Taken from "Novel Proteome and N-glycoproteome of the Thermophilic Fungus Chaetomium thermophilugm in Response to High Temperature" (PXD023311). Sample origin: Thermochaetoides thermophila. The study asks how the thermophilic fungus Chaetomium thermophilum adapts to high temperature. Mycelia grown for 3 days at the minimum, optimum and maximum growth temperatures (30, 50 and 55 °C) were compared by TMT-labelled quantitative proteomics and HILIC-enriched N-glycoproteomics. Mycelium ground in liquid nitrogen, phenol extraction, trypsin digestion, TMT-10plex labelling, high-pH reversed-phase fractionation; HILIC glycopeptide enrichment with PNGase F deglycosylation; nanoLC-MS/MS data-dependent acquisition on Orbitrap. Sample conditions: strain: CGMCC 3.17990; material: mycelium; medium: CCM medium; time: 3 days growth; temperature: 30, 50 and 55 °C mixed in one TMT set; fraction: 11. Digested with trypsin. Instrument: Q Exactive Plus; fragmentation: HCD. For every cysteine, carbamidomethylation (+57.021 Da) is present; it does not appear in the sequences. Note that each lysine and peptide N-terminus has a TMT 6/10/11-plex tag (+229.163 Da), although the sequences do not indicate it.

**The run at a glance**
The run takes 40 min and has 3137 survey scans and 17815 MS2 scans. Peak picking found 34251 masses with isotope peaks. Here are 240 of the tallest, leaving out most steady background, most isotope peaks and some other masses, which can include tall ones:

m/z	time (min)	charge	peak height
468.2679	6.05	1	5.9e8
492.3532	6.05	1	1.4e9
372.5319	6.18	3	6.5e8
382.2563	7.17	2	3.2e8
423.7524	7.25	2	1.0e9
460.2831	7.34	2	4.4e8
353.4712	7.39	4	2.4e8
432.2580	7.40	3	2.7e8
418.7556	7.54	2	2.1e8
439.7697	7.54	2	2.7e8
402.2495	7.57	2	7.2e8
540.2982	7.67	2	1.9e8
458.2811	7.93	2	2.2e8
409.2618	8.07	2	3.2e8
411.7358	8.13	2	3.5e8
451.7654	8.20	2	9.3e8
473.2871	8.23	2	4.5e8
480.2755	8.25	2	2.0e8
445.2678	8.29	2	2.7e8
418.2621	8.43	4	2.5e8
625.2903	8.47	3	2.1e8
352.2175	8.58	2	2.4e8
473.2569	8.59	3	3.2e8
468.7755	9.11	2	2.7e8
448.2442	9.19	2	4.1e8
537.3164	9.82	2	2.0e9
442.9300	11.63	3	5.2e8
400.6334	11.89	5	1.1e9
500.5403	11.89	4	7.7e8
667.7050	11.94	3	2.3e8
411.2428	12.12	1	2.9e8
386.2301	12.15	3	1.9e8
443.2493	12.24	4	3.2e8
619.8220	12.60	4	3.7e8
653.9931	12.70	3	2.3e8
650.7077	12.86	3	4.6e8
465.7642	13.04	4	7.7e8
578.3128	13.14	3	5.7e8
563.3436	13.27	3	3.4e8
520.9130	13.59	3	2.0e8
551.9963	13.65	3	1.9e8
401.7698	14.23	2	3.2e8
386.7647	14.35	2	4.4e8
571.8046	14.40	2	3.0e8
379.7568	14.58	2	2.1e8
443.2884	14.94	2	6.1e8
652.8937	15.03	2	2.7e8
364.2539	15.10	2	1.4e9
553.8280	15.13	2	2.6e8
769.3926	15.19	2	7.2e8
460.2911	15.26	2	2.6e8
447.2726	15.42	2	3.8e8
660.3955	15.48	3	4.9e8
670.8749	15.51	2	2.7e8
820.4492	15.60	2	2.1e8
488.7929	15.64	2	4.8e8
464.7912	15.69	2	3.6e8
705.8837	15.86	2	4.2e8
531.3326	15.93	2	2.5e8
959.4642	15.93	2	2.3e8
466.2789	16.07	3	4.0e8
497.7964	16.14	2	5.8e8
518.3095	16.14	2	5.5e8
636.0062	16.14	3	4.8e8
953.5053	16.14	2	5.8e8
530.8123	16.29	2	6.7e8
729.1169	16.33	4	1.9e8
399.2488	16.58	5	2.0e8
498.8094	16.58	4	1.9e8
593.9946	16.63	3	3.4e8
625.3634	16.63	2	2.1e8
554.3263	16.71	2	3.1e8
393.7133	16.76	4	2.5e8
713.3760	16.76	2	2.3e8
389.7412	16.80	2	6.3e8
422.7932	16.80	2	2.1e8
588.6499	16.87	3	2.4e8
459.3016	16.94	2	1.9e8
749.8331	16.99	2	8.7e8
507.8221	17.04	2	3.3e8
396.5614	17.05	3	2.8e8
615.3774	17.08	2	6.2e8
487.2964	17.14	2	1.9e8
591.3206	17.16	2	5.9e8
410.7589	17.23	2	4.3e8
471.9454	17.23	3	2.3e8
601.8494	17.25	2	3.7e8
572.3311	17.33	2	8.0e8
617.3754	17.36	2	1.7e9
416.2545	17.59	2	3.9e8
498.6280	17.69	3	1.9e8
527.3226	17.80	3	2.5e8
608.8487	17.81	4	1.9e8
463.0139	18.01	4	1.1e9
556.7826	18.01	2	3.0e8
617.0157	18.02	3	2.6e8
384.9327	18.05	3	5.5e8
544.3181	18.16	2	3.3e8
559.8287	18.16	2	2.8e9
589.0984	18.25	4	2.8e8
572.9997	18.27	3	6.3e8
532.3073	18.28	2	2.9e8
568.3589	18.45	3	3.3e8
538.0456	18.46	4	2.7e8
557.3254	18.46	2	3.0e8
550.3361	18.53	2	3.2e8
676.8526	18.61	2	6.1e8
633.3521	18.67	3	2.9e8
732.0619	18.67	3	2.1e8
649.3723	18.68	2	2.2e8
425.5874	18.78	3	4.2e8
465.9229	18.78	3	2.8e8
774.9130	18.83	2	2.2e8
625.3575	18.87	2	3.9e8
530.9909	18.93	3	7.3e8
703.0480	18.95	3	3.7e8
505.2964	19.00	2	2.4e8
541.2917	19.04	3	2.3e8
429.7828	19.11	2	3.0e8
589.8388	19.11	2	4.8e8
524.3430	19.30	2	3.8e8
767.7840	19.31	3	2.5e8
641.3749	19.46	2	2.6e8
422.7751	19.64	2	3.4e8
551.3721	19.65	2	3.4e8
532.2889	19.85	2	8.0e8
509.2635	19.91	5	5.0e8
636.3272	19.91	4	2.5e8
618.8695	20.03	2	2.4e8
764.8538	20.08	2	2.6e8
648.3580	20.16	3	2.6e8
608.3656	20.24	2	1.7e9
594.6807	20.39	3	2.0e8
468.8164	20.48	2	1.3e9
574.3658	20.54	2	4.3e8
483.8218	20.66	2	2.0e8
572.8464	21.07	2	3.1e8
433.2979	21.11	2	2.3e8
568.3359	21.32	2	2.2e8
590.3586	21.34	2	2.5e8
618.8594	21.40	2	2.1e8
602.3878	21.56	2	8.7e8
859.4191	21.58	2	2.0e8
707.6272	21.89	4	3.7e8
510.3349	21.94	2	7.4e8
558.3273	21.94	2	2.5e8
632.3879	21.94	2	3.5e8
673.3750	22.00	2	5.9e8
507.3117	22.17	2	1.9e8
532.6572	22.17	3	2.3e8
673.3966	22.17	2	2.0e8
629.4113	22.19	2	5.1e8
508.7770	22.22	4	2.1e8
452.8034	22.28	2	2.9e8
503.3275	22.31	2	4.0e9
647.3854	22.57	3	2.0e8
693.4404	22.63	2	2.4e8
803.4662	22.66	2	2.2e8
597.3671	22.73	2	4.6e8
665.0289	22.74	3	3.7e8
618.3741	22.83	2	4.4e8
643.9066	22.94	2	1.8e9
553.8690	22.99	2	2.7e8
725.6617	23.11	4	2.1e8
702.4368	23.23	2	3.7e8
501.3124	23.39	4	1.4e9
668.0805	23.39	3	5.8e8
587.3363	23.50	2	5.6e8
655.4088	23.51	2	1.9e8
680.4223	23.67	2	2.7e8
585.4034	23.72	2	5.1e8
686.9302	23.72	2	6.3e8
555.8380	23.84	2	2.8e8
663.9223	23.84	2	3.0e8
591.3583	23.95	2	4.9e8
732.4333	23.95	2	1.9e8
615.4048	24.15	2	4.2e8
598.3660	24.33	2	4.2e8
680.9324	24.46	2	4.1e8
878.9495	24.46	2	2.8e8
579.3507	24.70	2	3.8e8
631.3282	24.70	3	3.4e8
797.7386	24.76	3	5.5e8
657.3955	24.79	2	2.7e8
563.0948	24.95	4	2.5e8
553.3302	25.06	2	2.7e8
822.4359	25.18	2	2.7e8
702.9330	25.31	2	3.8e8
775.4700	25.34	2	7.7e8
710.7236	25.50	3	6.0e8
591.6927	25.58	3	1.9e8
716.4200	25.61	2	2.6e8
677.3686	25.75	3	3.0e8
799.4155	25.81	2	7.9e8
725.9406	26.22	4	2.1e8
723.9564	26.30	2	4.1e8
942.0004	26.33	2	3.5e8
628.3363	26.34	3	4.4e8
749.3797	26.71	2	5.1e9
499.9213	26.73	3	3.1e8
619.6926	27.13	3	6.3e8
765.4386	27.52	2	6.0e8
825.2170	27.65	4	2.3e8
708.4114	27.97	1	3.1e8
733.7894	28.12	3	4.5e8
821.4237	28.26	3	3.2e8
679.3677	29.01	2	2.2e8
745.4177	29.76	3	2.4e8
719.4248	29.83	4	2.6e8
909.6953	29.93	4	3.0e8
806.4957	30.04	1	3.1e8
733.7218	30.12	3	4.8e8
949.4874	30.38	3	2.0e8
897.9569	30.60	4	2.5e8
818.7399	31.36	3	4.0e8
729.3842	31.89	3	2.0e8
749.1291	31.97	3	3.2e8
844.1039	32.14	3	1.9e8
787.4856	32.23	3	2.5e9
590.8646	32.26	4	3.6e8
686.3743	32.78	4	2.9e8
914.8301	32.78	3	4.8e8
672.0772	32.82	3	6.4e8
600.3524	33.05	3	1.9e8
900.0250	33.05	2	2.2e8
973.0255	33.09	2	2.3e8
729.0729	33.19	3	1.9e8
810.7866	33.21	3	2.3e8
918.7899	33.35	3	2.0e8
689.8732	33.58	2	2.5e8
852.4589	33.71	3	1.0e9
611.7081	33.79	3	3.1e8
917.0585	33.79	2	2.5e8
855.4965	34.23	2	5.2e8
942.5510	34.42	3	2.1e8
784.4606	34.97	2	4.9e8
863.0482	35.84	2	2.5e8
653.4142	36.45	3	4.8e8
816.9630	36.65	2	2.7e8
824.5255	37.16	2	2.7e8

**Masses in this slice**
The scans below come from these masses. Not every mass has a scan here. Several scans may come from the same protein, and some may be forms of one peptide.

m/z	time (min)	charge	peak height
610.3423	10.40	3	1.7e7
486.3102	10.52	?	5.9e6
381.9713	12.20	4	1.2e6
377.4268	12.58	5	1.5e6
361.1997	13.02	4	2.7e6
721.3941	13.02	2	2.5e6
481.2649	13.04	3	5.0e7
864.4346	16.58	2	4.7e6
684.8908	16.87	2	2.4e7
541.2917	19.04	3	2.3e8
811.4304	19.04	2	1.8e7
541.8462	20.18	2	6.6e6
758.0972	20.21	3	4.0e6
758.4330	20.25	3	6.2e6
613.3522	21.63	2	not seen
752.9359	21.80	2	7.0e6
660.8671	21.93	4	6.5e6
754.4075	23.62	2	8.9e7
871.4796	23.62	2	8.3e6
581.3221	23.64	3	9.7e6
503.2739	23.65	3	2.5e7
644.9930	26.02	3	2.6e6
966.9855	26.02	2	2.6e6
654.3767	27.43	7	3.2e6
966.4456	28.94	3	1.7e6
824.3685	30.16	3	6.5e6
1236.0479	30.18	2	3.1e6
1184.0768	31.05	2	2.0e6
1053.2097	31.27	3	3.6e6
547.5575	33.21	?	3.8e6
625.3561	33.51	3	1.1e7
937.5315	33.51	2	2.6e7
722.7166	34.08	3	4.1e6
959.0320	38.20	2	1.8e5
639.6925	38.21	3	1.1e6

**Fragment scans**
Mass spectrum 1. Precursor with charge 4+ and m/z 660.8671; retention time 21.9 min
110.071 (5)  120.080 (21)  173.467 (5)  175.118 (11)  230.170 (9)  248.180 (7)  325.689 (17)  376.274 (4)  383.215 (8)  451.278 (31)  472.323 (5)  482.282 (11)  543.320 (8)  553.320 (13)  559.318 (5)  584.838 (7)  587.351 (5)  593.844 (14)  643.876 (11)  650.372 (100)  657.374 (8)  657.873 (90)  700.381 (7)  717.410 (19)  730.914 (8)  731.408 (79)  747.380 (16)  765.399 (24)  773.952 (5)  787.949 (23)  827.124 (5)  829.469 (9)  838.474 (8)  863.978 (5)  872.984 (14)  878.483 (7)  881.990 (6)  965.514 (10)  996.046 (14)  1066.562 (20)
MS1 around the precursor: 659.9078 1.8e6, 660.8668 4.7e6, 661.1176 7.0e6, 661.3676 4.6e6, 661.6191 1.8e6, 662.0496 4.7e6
Annotation: y1 175.118; y3 383.215; y4 482.282; y5 553.320; y6 650.372; y6²⁺ 325.689; y7 765.399; y8 878.483; y9 965.514; y10 1066.562; b4²⁺ 451.278; b6²⁺ 543.320; b7²⁺ 593.844; b8²⁺ 657.873; b9²⁺ 731.408; b10²⁺ 787.949; b11²⁺ 838.474; b12²⁺ 881.990; b14²⁺ 996.046; b7-H2O²⁺ 584.838; b11-H2O²⁺ 829.469; b12-H2O²⁺ 872.984; imm. H 110.071; imm. F 120.080; whole tag 230.170
Leading candidate: QEGKPSTQFITSLDPAVAHR
P(correct): 0.99
Alternative assignments: none
Protein: Ribosomal protein L9 domain-containing protein (CTHT_0010280, G0S0J9, Chaetomium thermophilum)

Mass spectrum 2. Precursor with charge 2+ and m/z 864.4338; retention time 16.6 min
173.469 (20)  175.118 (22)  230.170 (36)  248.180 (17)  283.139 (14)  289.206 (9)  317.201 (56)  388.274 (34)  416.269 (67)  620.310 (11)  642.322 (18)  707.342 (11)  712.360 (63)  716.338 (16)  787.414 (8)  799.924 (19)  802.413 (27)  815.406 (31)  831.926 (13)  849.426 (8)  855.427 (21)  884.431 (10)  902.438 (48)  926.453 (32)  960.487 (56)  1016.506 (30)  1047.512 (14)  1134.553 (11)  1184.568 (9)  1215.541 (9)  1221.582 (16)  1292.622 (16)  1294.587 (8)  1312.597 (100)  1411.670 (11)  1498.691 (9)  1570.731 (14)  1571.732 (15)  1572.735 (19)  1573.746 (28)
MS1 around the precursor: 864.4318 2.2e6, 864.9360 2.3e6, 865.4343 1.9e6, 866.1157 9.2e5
Annotation: y1 175.118; y6 712.360; y8 926.453; y11 1215.541; y12 1312.597; y13 1411.670; b1 317.201; b2 416.269; b6 802.413; b8 1016.506; y12-H2O 1294.587; a1 289.206; a2 388.274; precursor-H2O²⁺ 855.427; whole tag 230.170
Leading candidate: SVPSSDVDSSSLYR
P(correct): 0.90
Alternative assignments: none
Protein: Protein-lysine N-methyltransferase EFM4 (EFM4, G0S6J0, Chaetomium thermophilum)

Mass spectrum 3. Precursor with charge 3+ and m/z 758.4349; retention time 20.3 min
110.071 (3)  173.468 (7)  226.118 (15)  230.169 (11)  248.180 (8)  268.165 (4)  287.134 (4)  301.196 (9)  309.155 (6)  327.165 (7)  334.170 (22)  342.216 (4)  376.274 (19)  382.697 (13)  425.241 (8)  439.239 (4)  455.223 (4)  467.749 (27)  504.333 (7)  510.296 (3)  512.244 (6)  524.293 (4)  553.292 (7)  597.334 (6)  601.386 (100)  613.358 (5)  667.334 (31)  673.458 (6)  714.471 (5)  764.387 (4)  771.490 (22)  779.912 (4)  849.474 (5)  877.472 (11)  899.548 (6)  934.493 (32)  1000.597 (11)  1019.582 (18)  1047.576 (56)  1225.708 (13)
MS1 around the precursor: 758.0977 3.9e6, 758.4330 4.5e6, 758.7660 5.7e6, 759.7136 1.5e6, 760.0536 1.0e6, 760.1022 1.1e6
Annotation: y1 376.274; y2 504.333; y3 601.386; y3²⁺ 301.196; y4 714.471; y5 771.490; y6 899.548; y7 1000.597; y9 1225.708; y9²⁺ 613.358; b3 553.292; b4 667.334; b4²⁺ 334.170; b5 764.387; b5²⁺ 382.697; b6 877.472; b6²⁺ 439.239; b7 934.493; b7²⁺ 467.749; b8 1047.576; b8²⁺ 524.293; b13²⁺ 779.912; a6 849.474; a8 1019.582; PQ internal 226.118; PLG internal 268.165; TQG internal 287.134; PQT-H2O internal 309.155; PQT internal 327.165; PQTQ internal 455.223; PQTQG internal 512.244; imm. H 110.071; whole tag 230.169
Leading candidate: GHENPLGLPQTQGLPQK selected as M+1
P(correct): 0.99
Alternative assignments: none
Protein: Putative nucleotide binding protein (CTHT_0042510, G0SAJ5, Chaetomium thermophilum)

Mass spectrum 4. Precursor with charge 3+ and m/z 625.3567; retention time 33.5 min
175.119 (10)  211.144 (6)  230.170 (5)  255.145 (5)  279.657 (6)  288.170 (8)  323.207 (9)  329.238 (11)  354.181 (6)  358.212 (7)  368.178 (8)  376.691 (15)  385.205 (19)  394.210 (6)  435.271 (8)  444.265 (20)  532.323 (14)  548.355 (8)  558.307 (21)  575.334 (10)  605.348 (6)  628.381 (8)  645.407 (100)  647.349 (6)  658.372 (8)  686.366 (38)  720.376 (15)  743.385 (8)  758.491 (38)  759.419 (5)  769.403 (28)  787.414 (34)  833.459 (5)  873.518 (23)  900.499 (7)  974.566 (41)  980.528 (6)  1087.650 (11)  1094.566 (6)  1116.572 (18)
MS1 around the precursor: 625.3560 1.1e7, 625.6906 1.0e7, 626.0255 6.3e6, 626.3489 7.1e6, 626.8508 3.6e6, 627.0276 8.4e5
Annotation: y1 175.119; y3 435.271; y4 548.355; y5 645.407; y5²⁺ 323.207; y6 758.491; y7 873.518; y8 974.566; y9 1087.650; b1 329.238; b2 444.265; b3 558.307; b4 686.366; b5 787.414; b6 900.499; b8 1116.572; y5-NH3 628.381; b5-H2O 769.403; a4 658.372; a5 759.419; IP internal 211.144; PLF internal 358.212; whole tag 230.170
Leading candidate: VDNQTLTDIPLFLR
P(correct): 0.99
Alternative assignments: none
Protein: Probable alpha/beta-glucosidase agdC (CTHT_0050770, G0SD45, Chaetomium thermophilum)
Another precursor seems to contribute: LFDDLFPR [z=2] - y4 532.323; b3 605.348; y5 647.349; b4 720.376; b5 833.459; b6 980.528

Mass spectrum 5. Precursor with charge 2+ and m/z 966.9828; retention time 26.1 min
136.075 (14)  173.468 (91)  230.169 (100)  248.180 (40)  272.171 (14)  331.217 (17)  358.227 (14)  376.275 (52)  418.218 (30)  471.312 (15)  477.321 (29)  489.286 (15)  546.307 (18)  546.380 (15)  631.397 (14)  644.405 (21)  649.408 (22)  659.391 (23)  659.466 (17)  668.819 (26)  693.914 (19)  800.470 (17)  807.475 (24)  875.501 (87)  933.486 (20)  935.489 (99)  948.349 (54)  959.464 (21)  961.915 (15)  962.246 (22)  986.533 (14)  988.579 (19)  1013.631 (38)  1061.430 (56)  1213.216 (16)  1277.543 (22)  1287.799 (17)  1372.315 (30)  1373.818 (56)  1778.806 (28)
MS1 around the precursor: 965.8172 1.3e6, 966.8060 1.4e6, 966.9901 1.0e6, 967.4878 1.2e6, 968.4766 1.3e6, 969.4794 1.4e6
Annotation: y3 418.218; b2 358.227; b3 471.312; b6 800.470; b8 986.533; whole tag 230.169
Leading candidate: GAIITDADM[+15.9949]AVPDGWR
P(correct): 0.90
Alternative assignments: none
Protein: Arylalkylamine N-acetyltransferase-like protein (CTHT_0029640, G0S8E9, Chaetomium thermophilum)

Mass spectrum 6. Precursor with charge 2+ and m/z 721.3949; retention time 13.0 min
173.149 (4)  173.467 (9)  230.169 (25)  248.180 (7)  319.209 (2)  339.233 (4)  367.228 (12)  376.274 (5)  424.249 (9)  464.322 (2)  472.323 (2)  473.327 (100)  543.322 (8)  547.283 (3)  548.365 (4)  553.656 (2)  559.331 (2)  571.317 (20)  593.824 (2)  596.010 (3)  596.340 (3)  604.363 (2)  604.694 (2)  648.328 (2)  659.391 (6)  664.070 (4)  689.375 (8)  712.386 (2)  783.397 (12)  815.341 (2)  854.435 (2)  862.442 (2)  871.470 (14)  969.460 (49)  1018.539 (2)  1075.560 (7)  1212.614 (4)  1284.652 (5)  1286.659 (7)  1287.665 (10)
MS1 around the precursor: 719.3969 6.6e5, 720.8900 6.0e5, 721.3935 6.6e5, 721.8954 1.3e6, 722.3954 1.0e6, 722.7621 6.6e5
Annotation: y1 376.274; y2 473.327; y4 659.391; y6 871.470; y7 1018.539; y8 1075.560; b1 367.228; b2 424.249; b3 571.317; b5 783.397; b6 854.435; b7 969.460; a1 339.233; a3 543.322; precursor-H2O²⁺ 712.386; whole tag 230.169
Leading candidate: HGFPDADPK
P(correct): 0.99
Alternative assignments: none
Protein: Hyaluronan/mRNA-binding protein domain-containing protein (CTHT_0063180, G0SEB7, Chaetomium thermophilum)

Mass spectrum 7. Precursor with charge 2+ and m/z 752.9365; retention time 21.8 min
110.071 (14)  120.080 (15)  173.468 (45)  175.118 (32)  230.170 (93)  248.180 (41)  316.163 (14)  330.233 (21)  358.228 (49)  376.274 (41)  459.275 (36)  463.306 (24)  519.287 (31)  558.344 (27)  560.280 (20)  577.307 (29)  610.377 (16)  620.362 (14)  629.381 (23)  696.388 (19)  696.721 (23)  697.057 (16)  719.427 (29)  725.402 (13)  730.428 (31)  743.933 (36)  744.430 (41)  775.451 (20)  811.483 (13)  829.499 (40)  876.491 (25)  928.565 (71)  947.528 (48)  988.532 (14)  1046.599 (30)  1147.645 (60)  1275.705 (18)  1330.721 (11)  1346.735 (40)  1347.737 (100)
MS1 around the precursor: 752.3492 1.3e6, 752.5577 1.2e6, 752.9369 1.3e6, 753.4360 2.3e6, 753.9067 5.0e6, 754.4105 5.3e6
Annotation: y1 175.118; y5 577.307; y7 775.451; y8 876.491; y9 947.528; y10 1046.599; y11 1147.645; b1 358.228; b2 459.275; b3 558.344; b4 629.381; b5 730.428; b6 829.499; b7 928.565; y3-NH3 316.163; y5-NH3 560.280; b6-H2O 811.483; a1 330.233; precursor-H2O²⁺ 743.933; precursor-NH3²⁺ 744.430; imm. F 120.080; whole tag 230.170
Leading candidate: QTVATVVPFASR
P(correct): 0.99
Alternative assignments: none
Protein: N-acetyltransferase-like protein (CTHT_0018880, G0S2X9, Chaetomium thermophilum)

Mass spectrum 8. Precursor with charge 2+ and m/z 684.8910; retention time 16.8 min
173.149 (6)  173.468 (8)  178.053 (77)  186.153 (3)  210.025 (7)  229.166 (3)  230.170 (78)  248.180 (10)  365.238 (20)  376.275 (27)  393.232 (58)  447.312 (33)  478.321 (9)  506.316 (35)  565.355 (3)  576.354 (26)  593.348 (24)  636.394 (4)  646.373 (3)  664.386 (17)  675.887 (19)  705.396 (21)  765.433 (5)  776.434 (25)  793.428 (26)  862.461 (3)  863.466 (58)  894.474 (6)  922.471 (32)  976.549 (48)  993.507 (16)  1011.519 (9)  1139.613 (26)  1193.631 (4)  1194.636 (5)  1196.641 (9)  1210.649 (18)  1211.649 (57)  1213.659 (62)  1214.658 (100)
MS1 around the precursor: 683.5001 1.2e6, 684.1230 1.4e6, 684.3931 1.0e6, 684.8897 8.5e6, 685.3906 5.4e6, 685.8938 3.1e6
Annotation: y1 376.275; y2 447.312; y3 576.354; y4 705.396; y5 776.434; y6 863.466; y7 976.549; b1 393.232; b2 506.316; b3 593.348; b4 664.386; b5 793.428; b6 922.471; b7 993.507; b4-H2O 646.373; a1 365.238; a2 478.321; a3 565.355; a4 636.394; a5 765.433; a6 894.474; precursor-H2O²⁺ 675.887; whole tag 230.170
Leading candidate: YLSAEEAK
P(correct): 0.99
Alternative assignments: none
Protein: ATP-dependent Clp protease proteolytic subunit (CTHT_0068390, G0SH21, Chaetomium thermophilum)

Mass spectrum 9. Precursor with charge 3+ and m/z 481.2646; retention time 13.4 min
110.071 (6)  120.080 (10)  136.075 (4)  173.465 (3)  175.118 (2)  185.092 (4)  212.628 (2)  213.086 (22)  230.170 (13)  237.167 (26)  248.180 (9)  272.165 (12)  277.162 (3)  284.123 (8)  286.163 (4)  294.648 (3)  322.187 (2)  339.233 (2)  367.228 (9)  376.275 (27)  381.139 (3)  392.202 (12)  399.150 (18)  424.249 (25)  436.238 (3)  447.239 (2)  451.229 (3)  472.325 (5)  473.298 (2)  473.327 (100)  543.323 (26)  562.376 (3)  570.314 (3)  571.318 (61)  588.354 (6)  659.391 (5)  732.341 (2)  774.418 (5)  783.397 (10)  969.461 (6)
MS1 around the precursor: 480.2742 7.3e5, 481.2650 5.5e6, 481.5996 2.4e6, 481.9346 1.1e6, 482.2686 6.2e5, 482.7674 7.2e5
The same neutral mass as scan 6, at another charge and at about the same time. Recurring here: that scan's b1, b2, b3, b5, b7, y1, y2 and y4.
Annotation: y1 376.275; y2 473.327; y2²⁺ 237.167; y3 588.354; y4 659.391; y5 774.418; y6²⁺ 436.238; b1 367.228; b2 424.249; b2²⁺ 212.628; b3 571.318; b3²⁺ 286.163; b5 783.397; b5²⁺ 392.202; b7 969.461; a1 339.233; a3 543.323; PD-CO internal 185.092; PD internal 213.086; PDA internal 284.123; PDAD internal 399.150; imm. H 110.071; imm. F 120.080; whole tag 230.170
Leading candidate: HGFPDADPK
P(correct): 0.99
Alternative assignments: none
Protein: Hyaluronan/mRNA-binding protein domain-containing protein (CTHT_0063180, G0SEB7, Chaetomium thermophilum)

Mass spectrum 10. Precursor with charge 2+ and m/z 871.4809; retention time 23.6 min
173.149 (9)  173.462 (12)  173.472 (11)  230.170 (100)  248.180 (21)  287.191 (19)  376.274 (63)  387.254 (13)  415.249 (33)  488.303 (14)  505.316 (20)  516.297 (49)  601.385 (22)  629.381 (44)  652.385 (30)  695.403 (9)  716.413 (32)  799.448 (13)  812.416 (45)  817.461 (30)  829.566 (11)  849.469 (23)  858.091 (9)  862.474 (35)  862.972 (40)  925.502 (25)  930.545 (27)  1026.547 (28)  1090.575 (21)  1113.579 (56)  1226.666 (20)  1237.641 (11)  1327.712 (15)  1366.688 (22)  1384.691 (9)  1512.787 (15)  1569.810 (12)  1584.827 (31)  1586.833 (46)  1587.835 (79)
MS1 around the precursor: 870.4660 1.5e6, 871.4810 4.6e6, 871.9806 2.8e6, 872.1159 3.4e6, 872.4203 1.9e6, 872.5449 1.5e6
Annotation: y1 376.274; y2 505.316; y3 652.385; y4 812.416; y5 925.502; y6 1026.547; y7 1113.579; y8 1226.666; y9 1327.712; b1 287.191; b2 415.249; b3 516.297; b4 629.381; b5 716.413; b6 817.461; b7 930.545; b8 1090.575; b9 1237.641; b10 1366.688; b6-H2O 799.448; a2 387.254; a3 488.303; a4 601.385; precursor-H2O²⁺ 862.474; precursor-NH3²⁺ 862.972; whole tag 230.170
Leading candidate: GQTISTLCFEK
P(correct): 0.99
Alternative assignments: none
Protein: Protein-lysine N-methyltransferase EFM4 (EFM4, G0S6J0, Chaetomium thermophilum)

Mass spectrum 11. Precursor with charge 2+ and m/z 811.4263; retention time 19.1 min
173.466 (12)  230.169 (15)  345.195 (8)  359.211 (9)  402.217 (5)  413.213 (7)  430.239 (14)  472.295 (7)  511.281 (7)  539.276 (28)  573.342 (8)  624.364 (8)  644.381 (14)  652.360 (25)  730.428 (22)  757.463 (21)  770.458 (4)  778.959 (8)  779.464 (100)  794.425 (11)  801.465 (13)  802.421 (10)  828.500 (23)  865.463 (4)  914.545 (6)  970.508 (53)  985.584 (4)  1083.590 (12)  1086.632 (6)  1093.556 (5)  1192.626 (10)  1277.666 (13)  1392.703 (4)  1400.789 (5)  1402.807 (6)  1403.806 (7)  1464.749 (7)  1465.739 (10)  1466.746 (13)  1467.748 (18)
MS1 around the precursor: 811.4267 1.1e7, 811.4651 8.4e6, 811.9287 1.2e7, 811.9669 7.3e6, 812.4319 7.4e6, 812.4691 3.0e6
Annotation: y4 430.239; y7 802.421; y9 970.508; y10 1083.590; y12 1277.666; b1 345.195; b2 402.217; b3 539.276; b4 652.360; b8 1093.556; b9 1192.626; y4-NH3 413.213; a3 511.281; a4 624.364; whole tag 230.169
Leading candidate: DGHLPASWVPTGR
P(correct): 0.90
Alternative assignments: none
Protein: Glucoamylase (CTHT_0020730, G0S3E5, Chaetomium thermophilum)

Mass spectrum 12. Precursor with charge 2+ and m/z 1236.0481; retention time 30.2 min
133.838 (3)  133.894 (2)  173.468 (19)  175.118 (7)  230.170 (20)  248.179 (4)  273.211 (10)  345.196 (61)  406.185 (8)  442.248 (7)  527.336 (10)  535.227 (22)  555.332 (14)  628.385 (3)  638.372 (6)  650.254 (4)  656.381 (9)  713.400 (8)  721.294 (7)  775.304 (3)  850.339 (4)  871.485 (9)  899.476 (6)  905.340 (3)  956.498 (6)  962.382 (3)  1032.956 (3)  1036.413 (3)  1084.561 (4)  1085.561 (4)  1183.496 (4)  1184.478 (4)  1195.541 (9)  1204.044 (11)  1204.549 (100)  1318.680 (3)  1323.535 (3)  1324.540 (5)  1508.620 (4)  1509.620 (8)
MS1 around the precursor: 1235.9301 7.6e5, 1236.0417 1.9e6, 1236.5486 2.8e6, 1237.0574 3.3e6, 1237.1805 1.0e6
Annotation: y1 175.118; y3 406.185; y4 535.227; y5 650.254; y6 721.294; y7 850.339; y8 1036.413; b1 345.196; b2 442.248; b3 555.332; b4 656.381; b5 713.400; b6 899.476; b7 956.498; b8 1084.561; y11-CH4SO 1323.535; y13-CH4SO 1508.620; b4-H2O 638.372; a3 527.336; a4 628.385; a6 871.485; precursor-CH4SO²⁺ 1204.044; whole tag 230.170; b8 13C 1085.561; y11-CH4SO 13C 1324.540
Leading candidate: DPITGWGQGM[+15.9949]FWEADECAR
P(correct): 0.99
Alternative assignments: none
Protein: D-xylose 1-dehydrogenase (NADP(+), D-xylono-1,5-lactone-forming) (CTHT_0008410, G0S017, Chaetomium thermophilum)

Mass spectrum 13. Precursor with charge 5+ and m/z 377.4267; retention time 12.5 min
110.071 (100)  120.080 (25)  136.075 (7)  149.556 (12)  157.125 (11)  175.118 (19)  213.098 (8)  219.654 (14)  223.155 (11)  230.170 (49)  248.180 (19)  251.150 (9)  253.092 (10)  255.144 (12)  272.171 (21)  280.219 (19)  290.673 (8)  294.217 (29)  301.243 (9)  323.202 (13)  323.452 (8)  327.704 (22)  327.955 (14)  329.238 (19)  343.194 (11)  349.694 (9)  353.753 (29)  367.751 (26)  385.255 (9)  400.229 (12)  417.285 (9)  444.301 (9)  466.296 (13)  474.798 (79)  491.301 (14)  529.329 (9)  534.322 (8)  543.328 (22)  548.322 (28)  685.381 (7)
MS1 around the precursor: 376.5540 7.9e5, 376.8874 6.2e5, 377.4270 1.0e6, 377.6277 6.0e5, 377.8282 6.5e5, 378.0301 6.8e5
Annotation: y2 491.301; y3 548.322; y4 685.381; y4²⁺ 343.194; b1²⁺ 294.217; b2²⁺ 367.751; b3²⁺ 417.285; b4²⁺ 474.798; b5²⁺ 543.328; b5-H2O²⁺ 534.322; HL-CO internal 223.155; HL internal 251.150; DH internal 253.092; imm. H 110.071; imm. F 120.080; whole tag 230.170
Leading candidate: KFVDHLHGN[+0.9840]K
P(correct): 0.99
Alternative assignments: none
Protein: Probable alpha/beta-glucosidase agdC (CTHT_0050770, G0SD45, Chaetomium thermophilum)

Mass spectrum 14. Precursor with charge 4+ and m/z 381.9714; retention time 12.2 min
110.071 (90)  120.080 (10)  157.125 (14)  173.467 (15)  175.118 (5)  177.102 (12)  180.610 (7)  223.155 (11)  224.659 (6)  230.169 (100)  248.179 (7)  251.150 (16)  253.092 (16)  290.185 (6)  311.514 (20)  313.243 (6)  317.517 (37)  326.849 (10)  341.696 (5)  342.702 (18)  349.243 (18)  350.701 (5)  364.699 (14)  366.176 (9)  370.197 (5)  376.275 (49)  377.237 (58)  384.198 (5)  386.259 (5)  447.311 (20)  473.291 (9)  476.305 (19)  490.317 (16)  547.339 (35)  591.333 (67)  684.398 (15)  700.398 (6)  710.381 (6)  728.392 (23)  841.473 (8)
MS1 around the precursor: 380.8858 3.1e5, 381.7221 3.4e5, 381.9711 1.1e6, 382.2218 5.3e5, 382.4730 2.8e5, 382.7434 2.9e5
Annotation: y1 376.275; y2 490.317; y3 547.339; y4 684.398; y4²⁺ 342.702; b1 377.237; b2 476.305; b3 591.333; b4 728.392; b4²⁺ 364.699; b5 841.473; b6³⁺ 326.849; y2-NH3 473.291; b4-H2O 710.381; a1 349.243; a4 700.398; HL-CO internal 223.155; HL internal 251.150; DH internal 253.092; DHL internal 366.176; imm. H 110.071; imm. F 120.080; whole tag 230.169
Leading candidate: FVDHLHGNK
P(correct): 0.99
Alternative assignments: none
Protein: Probable alpha/beta-glucosidase agdC (CTHT_0050770, G0SD45, Chaetomium thermophilum)

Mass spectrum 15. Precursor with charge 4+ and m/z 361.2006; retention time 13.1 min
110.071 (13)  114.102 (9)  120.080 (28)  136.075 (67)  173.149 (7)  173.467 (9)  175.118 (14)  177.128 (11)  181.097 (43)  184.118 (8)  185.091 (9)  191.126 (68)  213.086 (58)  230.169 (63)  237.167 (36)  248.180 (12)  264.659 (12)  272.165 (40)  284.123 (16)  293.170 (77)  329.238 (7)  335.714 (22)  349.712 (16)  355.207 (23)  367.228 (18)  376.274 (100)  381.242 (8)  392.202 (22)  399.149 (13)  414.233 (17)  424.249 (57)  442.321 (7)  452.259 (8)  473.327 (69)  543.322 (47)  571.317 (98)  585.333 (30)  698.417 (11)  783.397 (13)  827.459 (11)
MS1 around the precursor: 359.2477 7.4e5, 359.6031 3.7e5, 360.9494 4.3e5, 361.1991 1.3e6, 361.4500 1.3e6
Same neutral mass as scan 9, in a different charge state and at about the same time. Shared peaks include that scan's b1, b2, b3, b5, b5²⁺, y1, y2 and y2²⁺.
Annotation: y1 376.274; y2 473.327; y2²⁺ 237.167; b1 367.228; b1²⁺ 184.118; b2 424.249; b3 571.317; b5 783.397; b5²⁺ 392.202; a3 543.322; PD-CO internal 185.091; PD internal 213.086; PDA internal 284.123; PDAD internal 399.149; imm. H 110.071; imm. F 120.080; whole tag 230.169
Leading candidate: HGFPDADPK
P(correct): 0.99
Alternative assignments: none
Protein: Hyaluronan/mRNA-binding protein domain-containing protein (CTHT_0063180, G0SEB7, Chaetomium thermophilum)

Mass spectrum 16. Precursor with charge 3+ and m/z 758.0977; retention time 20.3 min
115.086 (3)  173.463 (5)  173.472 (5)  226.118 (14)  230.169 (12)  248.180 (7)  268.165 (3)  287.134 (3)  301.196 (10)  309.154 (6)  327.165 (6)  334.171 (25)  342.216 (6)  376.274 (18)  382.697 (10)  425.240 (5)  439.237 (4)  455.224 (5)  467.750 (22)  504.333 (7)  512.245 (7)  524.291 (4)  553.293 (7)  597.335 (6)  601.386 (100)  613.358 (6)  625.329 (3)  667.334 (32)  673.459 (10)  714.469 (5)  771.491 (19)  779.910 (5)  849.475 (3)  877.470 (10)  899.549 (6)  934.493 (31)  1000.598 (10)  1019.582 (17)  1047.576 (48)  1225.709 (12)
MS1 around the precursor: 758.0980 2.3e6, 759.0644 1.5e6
Annotation: y1 376.274; y2 504.333; y3 601.386; y3²⁺ 301.196; y4 714.469; y5 771.491; y6 899.549; y7 1000.598; y9 1225.709; y9²⁺ 613.358; b3 553.293; b4 667.334; b4²⁺ 334.171; b5²⁺ 382.697; b6 877.470; b6²⁺ 439.237; b7 934.493; b7²⁺ 467.750; b8 1047.576; b8²⁺ 524.291; b13²⁺ 779.910; a6 849.475; a8 1019.582; PQ internal 226.118; PLG internal 268.165; TQG internal 287.134; PQT-H2O internal 309.154; PQT internal 327.165; PQTQ internal 455.224; PQTQG internal 512.245; PQTQGL internal 625.329; whole tag 230.169
Leading candidate: GHENPLGLPQTQGLPQK
P(correct): 0.99
Alternative assignments: none
Protein: Putative nucleotide binding protein (CTHT_0042510, G0SAJ5, Chaetomium thermophilum)

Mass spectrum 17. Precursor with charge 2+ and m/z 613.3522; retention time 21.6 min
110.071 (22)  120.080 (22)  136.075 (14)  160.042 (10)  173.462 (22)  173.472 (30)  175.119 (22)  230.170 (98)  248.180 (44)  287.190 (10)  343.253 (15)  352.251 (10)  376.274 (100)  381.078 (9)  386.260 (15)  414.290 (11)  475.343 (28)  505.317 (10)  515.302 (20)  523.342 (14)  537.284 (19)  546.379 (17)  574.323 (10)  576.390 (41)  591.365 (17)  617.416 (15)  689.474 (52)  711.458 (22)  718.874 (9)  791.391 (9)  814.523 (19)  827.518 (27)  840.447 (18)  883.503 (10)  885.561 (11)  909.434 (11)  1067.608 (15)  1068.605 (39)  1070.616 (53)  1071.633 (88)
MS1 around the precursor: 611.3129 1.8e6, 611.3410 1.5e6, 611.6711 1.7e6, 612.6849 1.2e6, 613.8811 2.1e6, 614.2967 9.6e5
Annotation: y1 376.274; y2 505.317; y5 840.447; b1 287.190; b2 386.260; b4 574.323; imm. F 120.080; whole tag 230.170
Leading candidate: GVGMFEK
P(correct): 0.99
Alternative assignments: none
Protein: Putative nucleotide binding protein (CTHT_0042510, G0SAJ5, Chaetomium thermophilum)

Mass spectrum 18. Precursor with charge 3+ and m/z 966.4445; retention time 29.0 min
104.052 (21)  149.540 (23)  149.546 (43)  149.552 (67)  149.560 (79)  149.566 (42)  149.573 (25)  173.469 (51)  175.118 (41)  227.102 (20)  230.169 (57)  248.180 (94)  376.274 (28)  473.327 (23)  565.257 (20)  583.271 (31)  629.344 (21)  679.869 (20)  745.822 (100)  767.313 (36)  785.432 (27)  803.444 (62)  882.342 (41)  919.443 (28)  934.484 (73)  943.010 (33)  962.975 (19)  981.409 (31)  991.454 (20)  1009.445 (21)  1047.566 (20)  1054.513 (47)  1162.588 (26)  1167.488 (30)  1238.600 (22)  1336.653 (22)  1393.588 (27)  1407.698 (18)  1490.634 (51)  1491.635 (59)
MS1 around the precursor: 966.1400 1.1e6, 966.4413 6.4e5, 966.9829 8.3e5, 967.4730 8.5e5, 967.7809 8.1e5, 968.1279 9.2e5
Annotation: y1 175.118; y4 565.257; y6 767.313; y7 882.342; y8 981.409; y9 1167.488; y11 1393.588; y12 1490.634; y12²⁺ 745.822; b6 803.444; b7 934.484; b8 1047.566; b9 1162.588; b11 1336.653; b12 1407.698; b6-H2O 785.432; PE internal 227.102; imm. M 104.052; whole tag 230.169; y12 13C 1491.635
Leading candidate: VNVSSSMIDSSAPPEWVDSDVCMR
P(correct): 0.99
Alternative assignments: none
Protein: Vacuolar protein sorting-associated protein 27 (CTHT_0044300, G0S926, Chaetomium thermophilum)

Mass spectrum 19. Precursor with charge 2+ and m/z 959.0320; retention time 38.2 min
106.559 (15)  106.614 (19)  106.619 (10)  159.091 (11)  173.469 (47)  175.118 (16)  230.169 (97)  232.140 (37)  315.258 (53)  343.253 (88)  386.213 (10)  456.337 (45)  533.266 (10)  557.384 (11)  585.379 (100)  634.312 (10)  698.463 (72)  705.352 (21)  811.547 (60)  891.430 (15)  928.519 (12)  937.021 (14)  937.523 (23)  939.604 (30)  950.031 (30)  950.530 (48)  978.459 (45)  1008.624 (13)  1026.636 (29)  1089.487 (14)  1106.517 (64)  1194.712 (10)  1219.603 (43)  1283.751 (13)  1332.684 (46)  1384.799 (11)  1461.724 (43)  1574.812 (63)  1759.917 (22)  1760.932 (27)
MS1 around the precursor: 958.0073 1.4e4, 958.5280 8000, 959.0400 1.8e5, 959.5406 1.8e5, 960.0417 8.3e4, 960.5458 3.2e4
Annotation: y1 175.118; y2 232.140; y5 533.266; y6 634.312; y7 705.352; y8 891.430; y9 978.459; y10 1106.517; y11 1219.603; y12 1332.684; y13 1461.724; y14 1574.812; b1 343.253; b2 456.337; b3 585.379; b4 698.463; b5 811.547; b6 939.604; b7 1026.636; b9 1283.751; b10 1384.799; y10-NH3 1089.487; b7-H2O 1008.624; b8-H2O 1194.712; a1 315.258; a3 557.384; precursor-H2O²⁺ 950.031; imm. W 159.091; whole tag 230.169; precursor-H2O²⁺ 13C 950.530
Leading candidate: ILELIQSWATATEGR
P(correct): 0.99
Alternative assignments: none
Protein: Vacuolar protein sorting-associated protein 27 (CTHT_0044300, G0S926, Chaetomium thermophilum)

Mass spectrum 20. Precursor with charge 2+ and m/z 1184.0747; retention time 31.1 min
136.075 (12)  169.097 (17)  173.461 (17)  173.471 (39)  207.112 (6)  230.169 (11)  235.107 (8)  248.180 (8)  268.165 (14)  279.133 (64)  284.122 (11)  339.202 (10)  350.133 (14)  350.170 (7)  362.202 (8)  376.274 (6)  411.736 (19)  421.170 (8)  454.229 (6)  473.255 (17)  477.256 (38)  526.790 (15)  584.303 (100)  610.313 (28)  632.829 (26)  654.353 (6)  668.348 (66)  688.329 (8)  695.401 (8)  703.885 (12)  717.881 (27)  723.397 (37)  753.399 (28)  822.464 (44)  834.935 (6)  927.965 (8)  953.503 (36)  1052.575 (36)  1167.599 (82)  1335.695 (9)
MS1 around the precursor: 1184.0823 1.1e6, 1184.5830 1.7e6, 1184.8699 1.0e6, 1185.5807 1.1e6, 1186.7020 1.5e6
Annotation: y2 279.133; y3 350.170; b2 473.255; b3 610.313; b4 723.397; b5 822.464; b6 953.503; b7 1052.575; b8 1167.599; b9²⁺ 632.829; b10 1335.695; b10²⁺ 668.348; b11²⁺ 717.881; b12²⁺ 753.399; b13²⁺ 834.935; b15²⁺ 927.965; a4 695.401; PA internal 169.097; AY-CO internal 207.112; AY internal 235.107; PAV internal 268.165; DPA internal 284.122; PAVA internal 339.202; YAD internal 350.133; AYAD internal 421.170; imm. Y 136.075; whole tag 230.169
Leading candidate: QDHIVMVDPAVAYADYAPY
P(correct): 0.99
Alternative assignments: none
Protein: Probable alpha/beta-glucosidase agdC (CTHT_0050770, G0SD45, Chaetomium thermophilum)

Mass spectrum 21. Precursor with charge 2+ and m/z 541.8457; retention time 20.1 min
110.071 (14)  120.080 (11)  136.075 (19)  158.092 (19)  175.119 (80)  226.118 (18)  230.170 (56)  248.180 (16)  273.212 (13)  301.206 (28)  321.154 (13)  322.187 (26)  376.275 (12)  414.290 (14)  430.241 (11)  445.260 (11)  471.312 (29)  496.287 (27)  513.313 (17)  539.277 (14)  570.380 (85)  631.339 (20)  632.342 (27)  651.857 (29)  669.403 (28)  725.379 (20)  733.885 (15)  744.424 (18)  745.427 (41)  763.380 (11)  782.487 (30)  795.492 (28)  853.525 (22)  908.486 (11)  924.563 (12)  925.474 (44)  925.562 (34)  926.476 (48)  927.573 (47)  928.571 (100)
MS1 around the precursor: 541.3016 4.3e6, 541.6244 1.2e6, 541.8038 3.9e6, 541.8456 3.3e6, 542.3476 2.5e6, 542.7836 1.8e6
Annotation: y1 175.119; y4 513.313; y6 669.403; y7 782.487; b1 301.206; b2 414.290; b3 471.312; b4 570.380; b6 795.492; y1-NH3 158.092; y4-NH3 496.287; a1 273.212; whole tag 230.170
Leading candidate: AIGVPQLR
P(correct): 0.99
Alternative assignments: none
Protein: Pirin-like protein (CTHT_0004730, G0RXY5, Chaetomium thermophilum)

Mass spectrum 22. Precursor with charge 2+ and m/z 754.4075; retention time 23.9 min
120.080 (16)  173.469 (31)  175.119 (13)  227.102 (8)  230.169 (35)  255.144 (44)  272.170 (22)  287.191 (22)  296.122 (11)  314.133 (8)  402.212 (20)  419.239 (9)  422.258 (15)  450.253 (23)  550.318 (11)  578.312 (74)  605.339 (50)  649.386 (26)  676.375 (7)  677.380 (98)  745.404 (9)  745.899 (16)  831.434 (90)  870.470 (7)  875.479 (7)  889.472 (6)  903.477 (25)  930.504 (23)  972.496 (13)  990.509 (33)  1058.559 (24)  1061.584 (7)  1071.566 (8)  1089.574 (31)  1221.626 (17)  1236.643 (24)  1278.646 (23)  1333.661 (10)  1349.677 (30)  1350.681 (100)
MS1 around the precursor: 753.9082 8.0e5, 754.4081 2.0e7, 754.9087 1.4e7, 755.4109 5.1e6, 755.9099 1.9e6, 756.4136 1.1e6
Annotation: y1 175.119; y2 272.170; y3 419.239; y5 605.339; y7 831.434; y8 930.504; y9 1058.559; y10 1221.626; b1 287.191; b2 450.253; b3 578.312; b4 677.380; b6 903.477; b7 990.509; b8 1089.574; b9 1236.643; y2-NH3 255.144; y3-NH3 402.212; b7-H2O 972.496; b8-H2O 1071.566; a2 422.258; a3 550.318; a4 649.386; a6 875.479; a8 1061.584; precursor-H2O²⁺ 745.404; precursor-NH3²⁺ 745.899; PE internal 227.102; PES-H2O internal 296.122; PES internal 314.133; imm. F 120.080; whole tag 230.169
Leading candidate: GYQVPESVFPR
P(correct): 0.99
Alternative assignments: none
Protein: Probable alpha/beta-glucosidase agdC (CTHT_0050770, G0SD45, Chaetomium thermophilum)

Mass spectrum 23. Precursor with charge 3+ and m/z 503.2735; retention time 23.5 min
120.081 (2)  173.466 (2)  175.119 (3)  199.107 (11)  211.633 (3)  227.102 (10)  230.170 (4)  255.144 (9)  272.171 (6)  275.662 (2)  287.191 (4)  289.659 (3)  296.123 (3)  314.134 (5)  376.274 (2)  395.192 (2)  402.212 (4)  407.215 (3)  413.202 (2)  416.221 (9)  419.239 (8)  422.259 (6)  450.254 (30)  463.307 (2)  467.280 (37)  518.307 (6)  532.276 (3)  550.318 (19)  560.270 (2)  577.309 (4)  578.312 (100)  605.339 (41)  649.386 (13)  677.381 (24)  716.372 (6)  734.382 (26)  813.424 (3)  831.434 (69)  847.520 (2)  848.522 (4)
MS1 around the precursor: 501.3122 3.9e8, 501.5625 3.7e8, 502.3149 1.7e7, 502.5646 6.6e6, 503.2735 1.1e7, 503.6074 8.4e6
Same neutral mass as scan 22, at another charge and at about the same time. Recurring here: scan 22's b2, b3, b4, y1, y2, y3, y5 and y7.
Annotation: y1 175.119; y2 272.171; y3 419.239; y4 518.307; y5 605.339; y6 734.382; y7 831.434; y7²⁺ 416.221; b1 287.191; b2 450.254; b3 578.312; b4 677.381; y2-NH3 255.144; y3-NH3 402.212; y6-H2O 716.372; y7-H2O 813.424; y7-H2O²⁺ 407.215; a2 422.259; a3 550.318; a4 649.386; PE-CO internal 199.107; PE internal 227.102; PES-H2O internal 296.123; PES internal 314.134; VPES internal 413.202; PESVF internal 560.270; imm. F 120.081; whole tag 230.170
Leading candidate: GYQVPESVFPR
P(correct): 0.99
Alternative assignments: none
Protein: Probable alpha/beta-glucosidase agdC (CTHT_0050770, G0SD45, Chaetomium thermophilum)

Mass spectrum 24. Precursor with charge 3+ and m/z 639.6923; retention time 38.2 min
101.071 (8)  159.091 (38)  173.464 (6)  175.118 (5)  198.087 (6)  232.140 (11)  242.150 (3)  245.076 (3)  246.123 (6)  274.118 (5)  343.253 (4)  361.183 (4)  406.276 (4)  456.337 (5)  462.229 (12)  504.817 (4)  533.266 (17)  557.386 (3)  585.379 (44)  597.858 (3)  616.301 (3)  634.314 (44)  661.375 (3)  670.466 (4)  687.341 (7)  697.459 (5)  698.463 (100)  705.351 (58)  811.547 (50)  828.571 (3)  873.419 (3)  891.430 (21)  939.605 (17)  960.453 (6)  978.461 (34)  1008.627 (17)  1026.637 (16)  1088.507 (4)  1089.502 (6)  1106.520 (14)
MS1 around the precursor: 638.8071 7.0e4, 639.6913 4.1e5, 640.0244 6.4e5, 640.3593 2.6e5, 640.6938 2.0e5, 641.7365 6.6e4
Same neutral mass as scan 19, at another charge and at about the same time. Shared peaks include that scan's y1, y2, y5, y6, y7, y8, y9 and y10.
Annotation: y1 175.118; y2 232.140; y3 361.183; y4 462.229; y5 533.266; y6 634.314; y7 705.351; y8 891.430; y9 978.461; y10 1106.520; b1 343.253; b2 456.337; b3 585.379; b4 698.463; b5 811.547; b6 939.605; b7 1026.637; y6-H2O 616.301; y7-H2O 687.341; y8-H2O 873.419; y9-H2O 960.453; y10-H2O 1088.507; y10-NH3 1089.502; b7-H2O 1008.627; a3 557.386; a4 670.466; IQ internal 242.150; SW-CO internal 246.123; SW internal 274.118; imm. Q 101.071; imm. W 159.091
Leading candidate: ILELIQSWATATEGR
P(correct): 0.99
Alternative assignments: none
Protein: Vacuolar protein sorting-associated protein 27 (CTHT_0044300, G0S926, Chaetomium thermophilum)

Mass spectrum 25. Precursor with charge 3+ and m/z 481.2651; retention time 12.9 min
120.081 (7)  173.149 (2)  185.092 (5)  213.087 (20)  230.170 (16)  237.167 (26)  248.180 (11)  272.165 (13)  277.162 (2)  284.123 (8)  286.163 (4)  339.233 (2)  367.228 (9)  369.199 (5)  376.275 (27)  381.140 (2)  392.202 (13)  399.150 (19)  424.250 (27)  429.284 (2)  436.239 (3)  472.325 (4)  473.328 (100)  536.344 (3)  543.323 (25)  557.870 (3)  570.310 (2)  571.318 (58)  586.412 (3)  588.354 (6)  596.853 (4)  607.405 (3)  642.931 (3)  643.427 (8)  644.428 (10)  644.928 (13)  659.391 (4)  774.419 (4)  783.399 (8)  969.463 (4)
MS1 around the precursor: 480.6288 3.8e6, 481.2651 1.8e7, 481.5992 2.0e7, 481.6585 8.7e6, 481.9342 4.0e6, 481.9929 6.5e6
The same neutral mass as scan 15, at another charge and at about the same time. The peaks in common include scan 15's b1, b2, b3, b5, b5²⁺, y1, y2 and y2²⁺.
Annotation: y1 376.275; y2 473.328; y2²⁺ 237.167; y3 588.354; y4 659.391; y5 774.419; y6²⁺ 436.239; b1 367.228; b2 424.250; b3 571.318; b3²⁺ 286.163; b5 783.399; b5²⁺ 392.202; b7 969.463; a1 339.233; a3 543.323; PD-CO internal 185.092; PD internal 213.087; PDA internal 284.123; PDAD internal 399.150; imm. F 120.081; whole tag 230.170
Leading candidate: HGFPDADPK
P(correct): 0.99
Alternative assignments: none
Protein: Hyaluronan/mRNA-binding protein domain-containing protein (CTHT_0063180, G0SEB7, Chaetomium thermophilum)

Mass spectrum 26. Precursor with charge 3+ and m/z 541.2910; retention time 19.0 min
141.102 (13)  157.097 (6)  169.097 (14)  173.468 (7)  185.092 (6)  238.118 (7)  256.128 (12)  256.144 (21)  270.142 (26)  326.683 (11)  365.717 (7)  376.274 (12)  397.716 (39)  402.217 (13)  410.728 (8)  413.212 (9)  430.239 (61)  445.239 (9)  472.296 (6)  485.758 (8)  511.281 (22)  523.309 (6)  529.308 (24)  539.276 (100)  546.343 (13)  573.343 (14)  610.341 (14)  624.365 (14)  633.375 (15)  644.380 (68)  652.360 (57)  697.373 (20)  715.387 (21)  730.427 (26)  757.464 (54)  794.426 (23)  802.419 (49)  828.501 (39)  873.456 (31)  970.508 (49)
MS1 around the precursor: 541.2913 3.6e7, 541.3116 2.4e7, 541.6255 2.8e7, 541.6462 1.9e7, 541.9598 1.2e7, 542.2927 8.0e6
The same neutral mass as scan 11, in a different charge state and at about the same time. The peaks in common include scan 11's b2, b3, b4, y4, y7 and y9.
Annotation: y4 430.239; y5 529.308; y6 715.387; y7 802.419; y8 873.456; y9 970.508; y9²⁺ 485.758; b2 402.217; b3 539.276; b3²⁺ 270.142; b4 652.360; b4²⁺ 326.683; b6²⁺ 410.728; y4-NH3 413.212; y6-H2O 697.373; b7-H2O²⁺ 445.239; a3 511.281; a4 624.365; PA-CO internal 141.102; PA internal 169.097; PAS-H2O internal 238.118; PAS internal 256.128
Leading candidate: DGHLPASWVPTGR
P(correct): 0.99
Alternative assignments: none
Protein: Glucoamylase (CTHT_0020730, G0S3E5, Chaetomium thermophilum)

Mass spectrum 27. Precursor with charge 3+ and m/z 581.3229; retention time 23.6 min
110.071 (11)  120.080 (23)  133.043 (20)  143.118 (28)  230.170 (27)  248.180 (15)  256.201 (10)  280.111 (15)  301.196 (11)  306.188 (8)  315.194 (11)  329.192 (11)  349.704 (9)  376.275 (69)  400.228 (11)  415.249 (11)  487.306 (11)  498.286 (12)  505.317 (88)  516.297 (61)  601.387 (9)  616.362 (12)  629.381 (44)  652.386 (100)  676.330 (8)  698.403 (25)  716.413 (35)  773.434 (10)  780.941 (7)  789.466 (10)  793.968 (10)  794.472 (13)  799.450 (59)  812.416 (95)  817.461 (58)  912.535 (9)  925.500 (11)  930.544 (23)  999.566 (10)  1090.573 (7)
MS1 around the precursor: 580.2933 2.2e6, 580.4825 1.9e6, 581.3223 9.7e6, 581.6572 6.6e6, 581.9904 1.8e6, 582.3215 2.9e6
Same neutral mass as scan 10, at another charge and at about the same time. Recurring here: scan 10's b6, b7, b8, y1, y2, y3, y4 and y5.
Annotation: y1 376.275; y2 505.317; y3 652.386; y4 812.416; y5 925.500; b2 415.249; b3 516.297; b4 629.381; b5 716.413; b6 817.461; b7 930.544; b8 1090.573; y2-H2O 487.306; b3-H2O 498.286; b5-H2O 698.403; b6-H2O 799.450; b7-H2O 912.535; a4 601.387; a6 789.466; imm. F 120.080; imm. C(cam) 133.043; whole tag 230.170
Leading candidate: GQTISTLCFEK
P(correct): 0.99
Alternative assignments: none
Protein: Protein-lysine N-methyltransferase EFM4 (EFM4, G0S6J0, Chaetomium thermophilum)

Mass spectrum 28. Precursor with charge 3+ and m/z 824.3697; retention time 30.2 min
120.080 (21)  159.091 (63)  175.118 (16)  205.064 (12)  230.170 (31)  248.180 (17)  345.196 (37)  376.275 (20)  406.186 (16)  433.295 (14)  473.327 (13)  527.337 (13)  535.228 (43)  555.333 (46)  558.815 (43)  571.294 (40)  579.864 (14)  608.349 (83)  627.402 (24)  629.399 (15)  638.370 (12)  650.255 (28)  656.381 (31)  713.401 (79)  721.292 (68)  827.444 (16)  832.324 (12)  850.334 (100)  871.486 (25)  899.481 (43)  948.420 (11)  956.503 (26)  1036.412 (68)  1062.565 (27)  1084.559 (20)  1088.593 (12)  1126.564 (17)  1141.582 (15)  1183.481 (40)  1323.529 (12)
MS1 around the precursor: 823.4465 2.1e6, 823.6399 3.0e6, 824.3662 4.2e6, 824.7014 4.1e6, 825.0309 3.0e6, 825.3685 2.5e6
Same neutral mass as scan 12, in a different charge state and at about the same time. The peaks in common include that scan's b8, y1, y3, y4, y5, y6, y7 and y8.
Annotation: y1 175.118; y3 406.186; y4 535.228; y5 650.255; y6 721.292; y7 850.334; y8 1036.412; y9 1183.481; b1 345.196; b3 555.333; b4 656.381; b5 713.401; b6 899.481; b7 956.503; b8 1084.559; b9 1141.582; y7-H2O 832.324; b4-H2O 638.370; a3 527.337; a6 871.486; GM[+15.9949] internal 205.064; imm. F 120.080; imm. W 159.091; whole tag 230.170
Leading candidate: DPITGWGQGM[+15.9949]FWEADECAR
P(correct): 0.99
Alternative assignments: none
Protein: D-xylose 1-dehydrogenase (NADP(+), D-xylono-1,5-lactone-forming) (CTHT_0008410, G0S017, Chaetomium thermophilum)

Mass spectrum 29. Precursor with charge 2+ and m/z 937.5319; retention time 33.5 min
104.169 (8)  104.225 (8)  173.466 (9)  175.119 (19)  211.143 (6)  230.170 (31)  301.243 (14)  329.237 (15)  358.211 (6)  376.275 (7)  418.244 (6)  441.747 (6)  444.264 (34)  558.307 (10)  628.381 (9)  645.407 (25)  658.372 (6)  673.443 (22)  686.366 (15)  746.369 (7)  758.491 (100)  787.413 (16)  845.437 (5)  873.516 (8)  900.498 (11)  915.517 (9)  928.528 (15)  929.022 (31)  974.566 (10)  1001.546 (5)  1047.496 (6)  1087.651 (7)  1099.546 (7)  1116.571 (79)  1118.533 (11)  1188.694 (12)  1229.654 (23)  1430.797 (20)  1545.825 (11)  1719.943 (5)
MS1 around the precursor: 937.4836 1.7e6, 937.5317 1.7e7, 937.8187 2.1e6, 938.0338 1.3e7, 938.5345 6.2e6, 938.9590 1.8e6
The same neutral mass as scan 4, at another charge and at about the same time. Shared peaks include scan 4's b6, b8, y1, y5, y6, y7, y8 and y9.
Annotation: y1 175.119; y5 645.407; y6 758.491; y7 873.516; y8 974.566; y9 1087.651; y10 1188.694; y12 1430.797; y13 1545.825; b1 329.237; b2 444.264; b3 558.307; b4 686.366; b5 787.413; b6 900.498; b7 1001.546; b8 1116.571; b9 1229.654; y3-NH3 418.244; y5-NH3 628.381; b8-NH3 1099.546; a1 301.243; a4 658.372; precursor-H2O²⁺ 928.528; precursor-NH3²⁺ 929.022; IP internal 211.143; PLF internal 358.211; whole tag 230.170
Leading candidate: VDNQTLTDIPLFLR
P(correct): 0.99
Alternative assignments: none
Protein: Probable alpha/beta-glucosidase agdC (CTHT_0050770, G0SD45, Chaetomium thermophilum)

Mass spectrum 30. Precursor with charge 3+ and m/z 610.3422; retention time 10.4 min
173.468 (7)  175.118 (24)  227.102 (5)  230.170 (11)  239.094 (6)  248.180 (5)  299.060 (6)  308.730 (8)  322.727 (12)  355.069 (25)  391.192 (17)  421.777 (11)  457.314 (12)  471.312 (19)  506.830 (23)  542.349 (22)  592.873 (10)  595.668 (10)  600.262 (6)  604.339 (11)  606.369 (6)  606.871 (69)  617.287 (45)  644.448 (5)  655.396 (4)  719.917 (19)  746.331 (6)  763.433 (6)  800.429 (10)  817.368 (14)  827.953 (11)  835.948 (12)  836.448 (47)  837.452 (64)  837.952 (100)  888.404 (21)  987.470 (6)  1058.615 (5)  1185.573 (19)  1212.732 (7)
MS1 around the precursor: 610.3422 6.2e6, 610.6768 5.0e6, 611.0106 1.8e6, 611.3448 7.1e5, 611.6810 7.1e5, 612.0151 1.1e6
Annotation: y1 175.118; y3 391.192; y5 617.287; y6 746.331; y7 817.368; y8 888.404; y9 987.470; y11 1185.573; b2 644.448; b2²⁺ 322.727; b4²⁺ 421.777; b5²⁺ 471.312; b6²⁺ 506.830; b7²⁺ 542.349; b8 1212.732; b8²⁺ 606.871; b9²⁺ 655.396; b10²⁺ 719.917; b11²⁺ 763.433; b12²⁺ 827.953; y5-NH3 600.262; precursor-H2O³⁺ 604.339; EP internal 227.102; whole tag 230.170
Leading candidate: GKPTVAAEPESER
P(correct): 0.99
Alternative assignments: none
Protein: Putative nucleotide binding protein (CTHT_0042510, G0SAJ5, Chaetomium thermophilum)

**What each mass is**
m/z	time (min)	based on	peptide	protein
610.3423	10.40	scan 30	GKPTVAAEPESER	Putative nucleotide binding protein (G0SAJ5)
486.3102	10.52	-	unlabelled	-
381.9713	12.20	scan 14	FVDHLHGNK	Probable alpha/beta-glucosidase agdC (G0SD45)
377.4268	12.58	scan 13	KFVDHLHGN[+0.9840]K	Probable alpha/beta-glucosidase agdC (G0SD45)
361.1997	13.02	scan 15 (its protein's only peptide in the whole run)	HGFPDADPK	Hyaluronan/mRNA-binding protein domain-containing protein (G0SEB7) (rests on one peptide)
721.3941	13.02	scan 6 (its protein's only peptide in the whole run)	HGFPDADPK	Hyaluronan/mRNA-binding protein domain-containing protein (G0SEB7) (rests on one peptide)
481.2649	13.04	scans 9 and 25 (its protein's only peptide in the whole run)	HGFPDADPK	Hyaluronan/mRNA-binding protein domain-containing protein (G0SEB7) (rests on one peptide)
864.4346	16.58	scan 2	SVPSSDVDSSSLYR	EFM4
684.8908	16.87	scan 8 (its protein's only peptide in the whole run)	YLSAEEAK	ATP-dependent Clp protease proteolytic subunit (G0SH21) (rests on one peptide)
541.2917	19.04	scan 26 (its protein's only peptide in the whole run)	DGHLPASWVPTGR	Glucoamylase (G0S3E5) (rests on one peptide)
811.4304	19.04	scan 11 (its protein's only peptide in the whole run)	DGHLPASWVPTGR	Glucoamylase (G0S3E5) (rests on one peptide)
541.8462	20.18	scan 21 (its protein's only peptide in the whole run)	AIGVPQLR	Pirin-like protein (G0RXY5) (rests on one peptide)
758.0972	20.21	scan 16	GHENPLGLPQTQGLPQK	Putative nucleotide binding protein (G0SAJ5)
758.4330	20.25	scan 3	GHENPLGLPQTQGLPQK selected as M+1	Putative nucleotide binding protein (G0SAJ5)
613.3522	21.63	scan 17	GVGMFEK	Putative nucleotide binding protein (G0SAJ5)
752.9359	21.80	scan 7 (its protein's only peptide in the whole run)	QTVATVVPFASR	N-acetyltransferase-like protein (G0S2X9) (rests on one peptide)
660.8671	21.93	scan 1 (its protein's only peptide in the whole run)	QEGKPSTQFITSLDPAVAHR	Ribosomal protein L9 domain-containing protein (G0S0J9) (rests on one peptide)
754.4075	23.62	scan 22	GYQVPESVFPR	Probable alpha/beta-glucosidase agdC (G0SD45)
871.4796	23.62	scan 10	GQTISTLCFEK	EFM4
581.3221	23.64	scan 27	GQTISTLCFEK	EFM4
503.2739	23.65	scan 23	GYQVPESVFPR	Probable alpha/beta-glucosidase agdC (G0SD45)
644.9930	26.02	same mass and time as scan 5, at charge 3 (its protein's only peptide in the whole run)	GAIITDADM[+15.9949]AVPDGWR	Arylalkylamine N-acetyltransferase-like protein (G0S8E9) (rests on one peptide)
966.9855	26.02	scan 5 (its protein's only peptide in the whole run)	GAIITDADM[+15.9949]AVPDGWR	Arylalkylamine N-acetyltransferase-like protein (G0S8E9) (rests on one peptide)
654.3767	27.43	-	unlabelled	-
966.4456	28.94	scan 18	VNVSSSMIDSSAPPEWVDSDVCMR	Vacuolar protein sorting-associated protein 27 (G0S926)
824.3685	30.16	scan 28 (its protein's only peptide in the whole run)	DPITGWGQGM[+15.9949]FWEADECAR	D-xylose 1-dehydrogenase (NADP(+), D-xylono-1,5-lactone-forming) (G0S017) (rests on one peptide)
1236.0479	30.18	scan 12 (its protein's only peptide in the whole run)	DPITGWGQGM[+15.9949]FWEADECAR	D-xylose 1-dehydrogenase (NADP(+), D-xylono-1,5-lactone-forming) (G0S017) (rests on one peptide)
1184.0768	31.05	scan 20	QDHIVMVDPAVAYADYAPY	Probable alpha/beta-glucosidase agdC (G0SD45)
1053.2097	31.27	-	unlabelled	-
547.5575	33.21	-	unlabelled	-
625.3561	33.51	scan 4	VDNQTLTDIPLFLR	Probable alpha/beta-glucosidase agdC (G0SD45)
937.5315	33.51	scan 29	VDNQTLTDIPLFLR	Probable alpha/beta-glucosidase agdC (G0SD45)
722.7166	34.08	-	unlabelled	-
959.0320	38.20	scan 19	ILELIQSWATATEGR	Vacuolar protein sorting-associated protein 27 (G0S926)
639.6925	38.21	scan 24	ILELIQSWATATEGR	Vacuolar protein sorting-associated protein 27 (G0S926)

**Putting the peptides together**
- Scans 2, 10 and 27: 2 peptides of Protein-lysine N-methyltransferase EFM4 (EFM4, G0S6J0, Chaetomium thermophilum). These scans cover residues 388-401 and 1224-1234 of its 1237 residues.
- Scans 3, 16, 17 and 30: 3 peptides of Putative nucleotide binding protein (CTHT_0042510, G0SAJ5, Chaetomium thermophilum). These scans cover residues 18-34, 211-217 and 278-290 of its 309 residues.
- Scans 4, 13, 14, 20, 22, 23 and 29: 5 peptides of Probable alpha/beta-glucosidase agdC (CTHT_0050770, G0SD45, Chaetomium thermophilum). These scans cover residues 99-109, 345-373 and 795-808 of its 926 residues.
- Scans 18, 19 and 24: 2 peptides of Vacuolar protein sorting-associated protein 27 (CTHT_0044300, G0S926, Chaetomium thermophilum). These scans cover residues 115-129 and 153-176 of its 755 residues.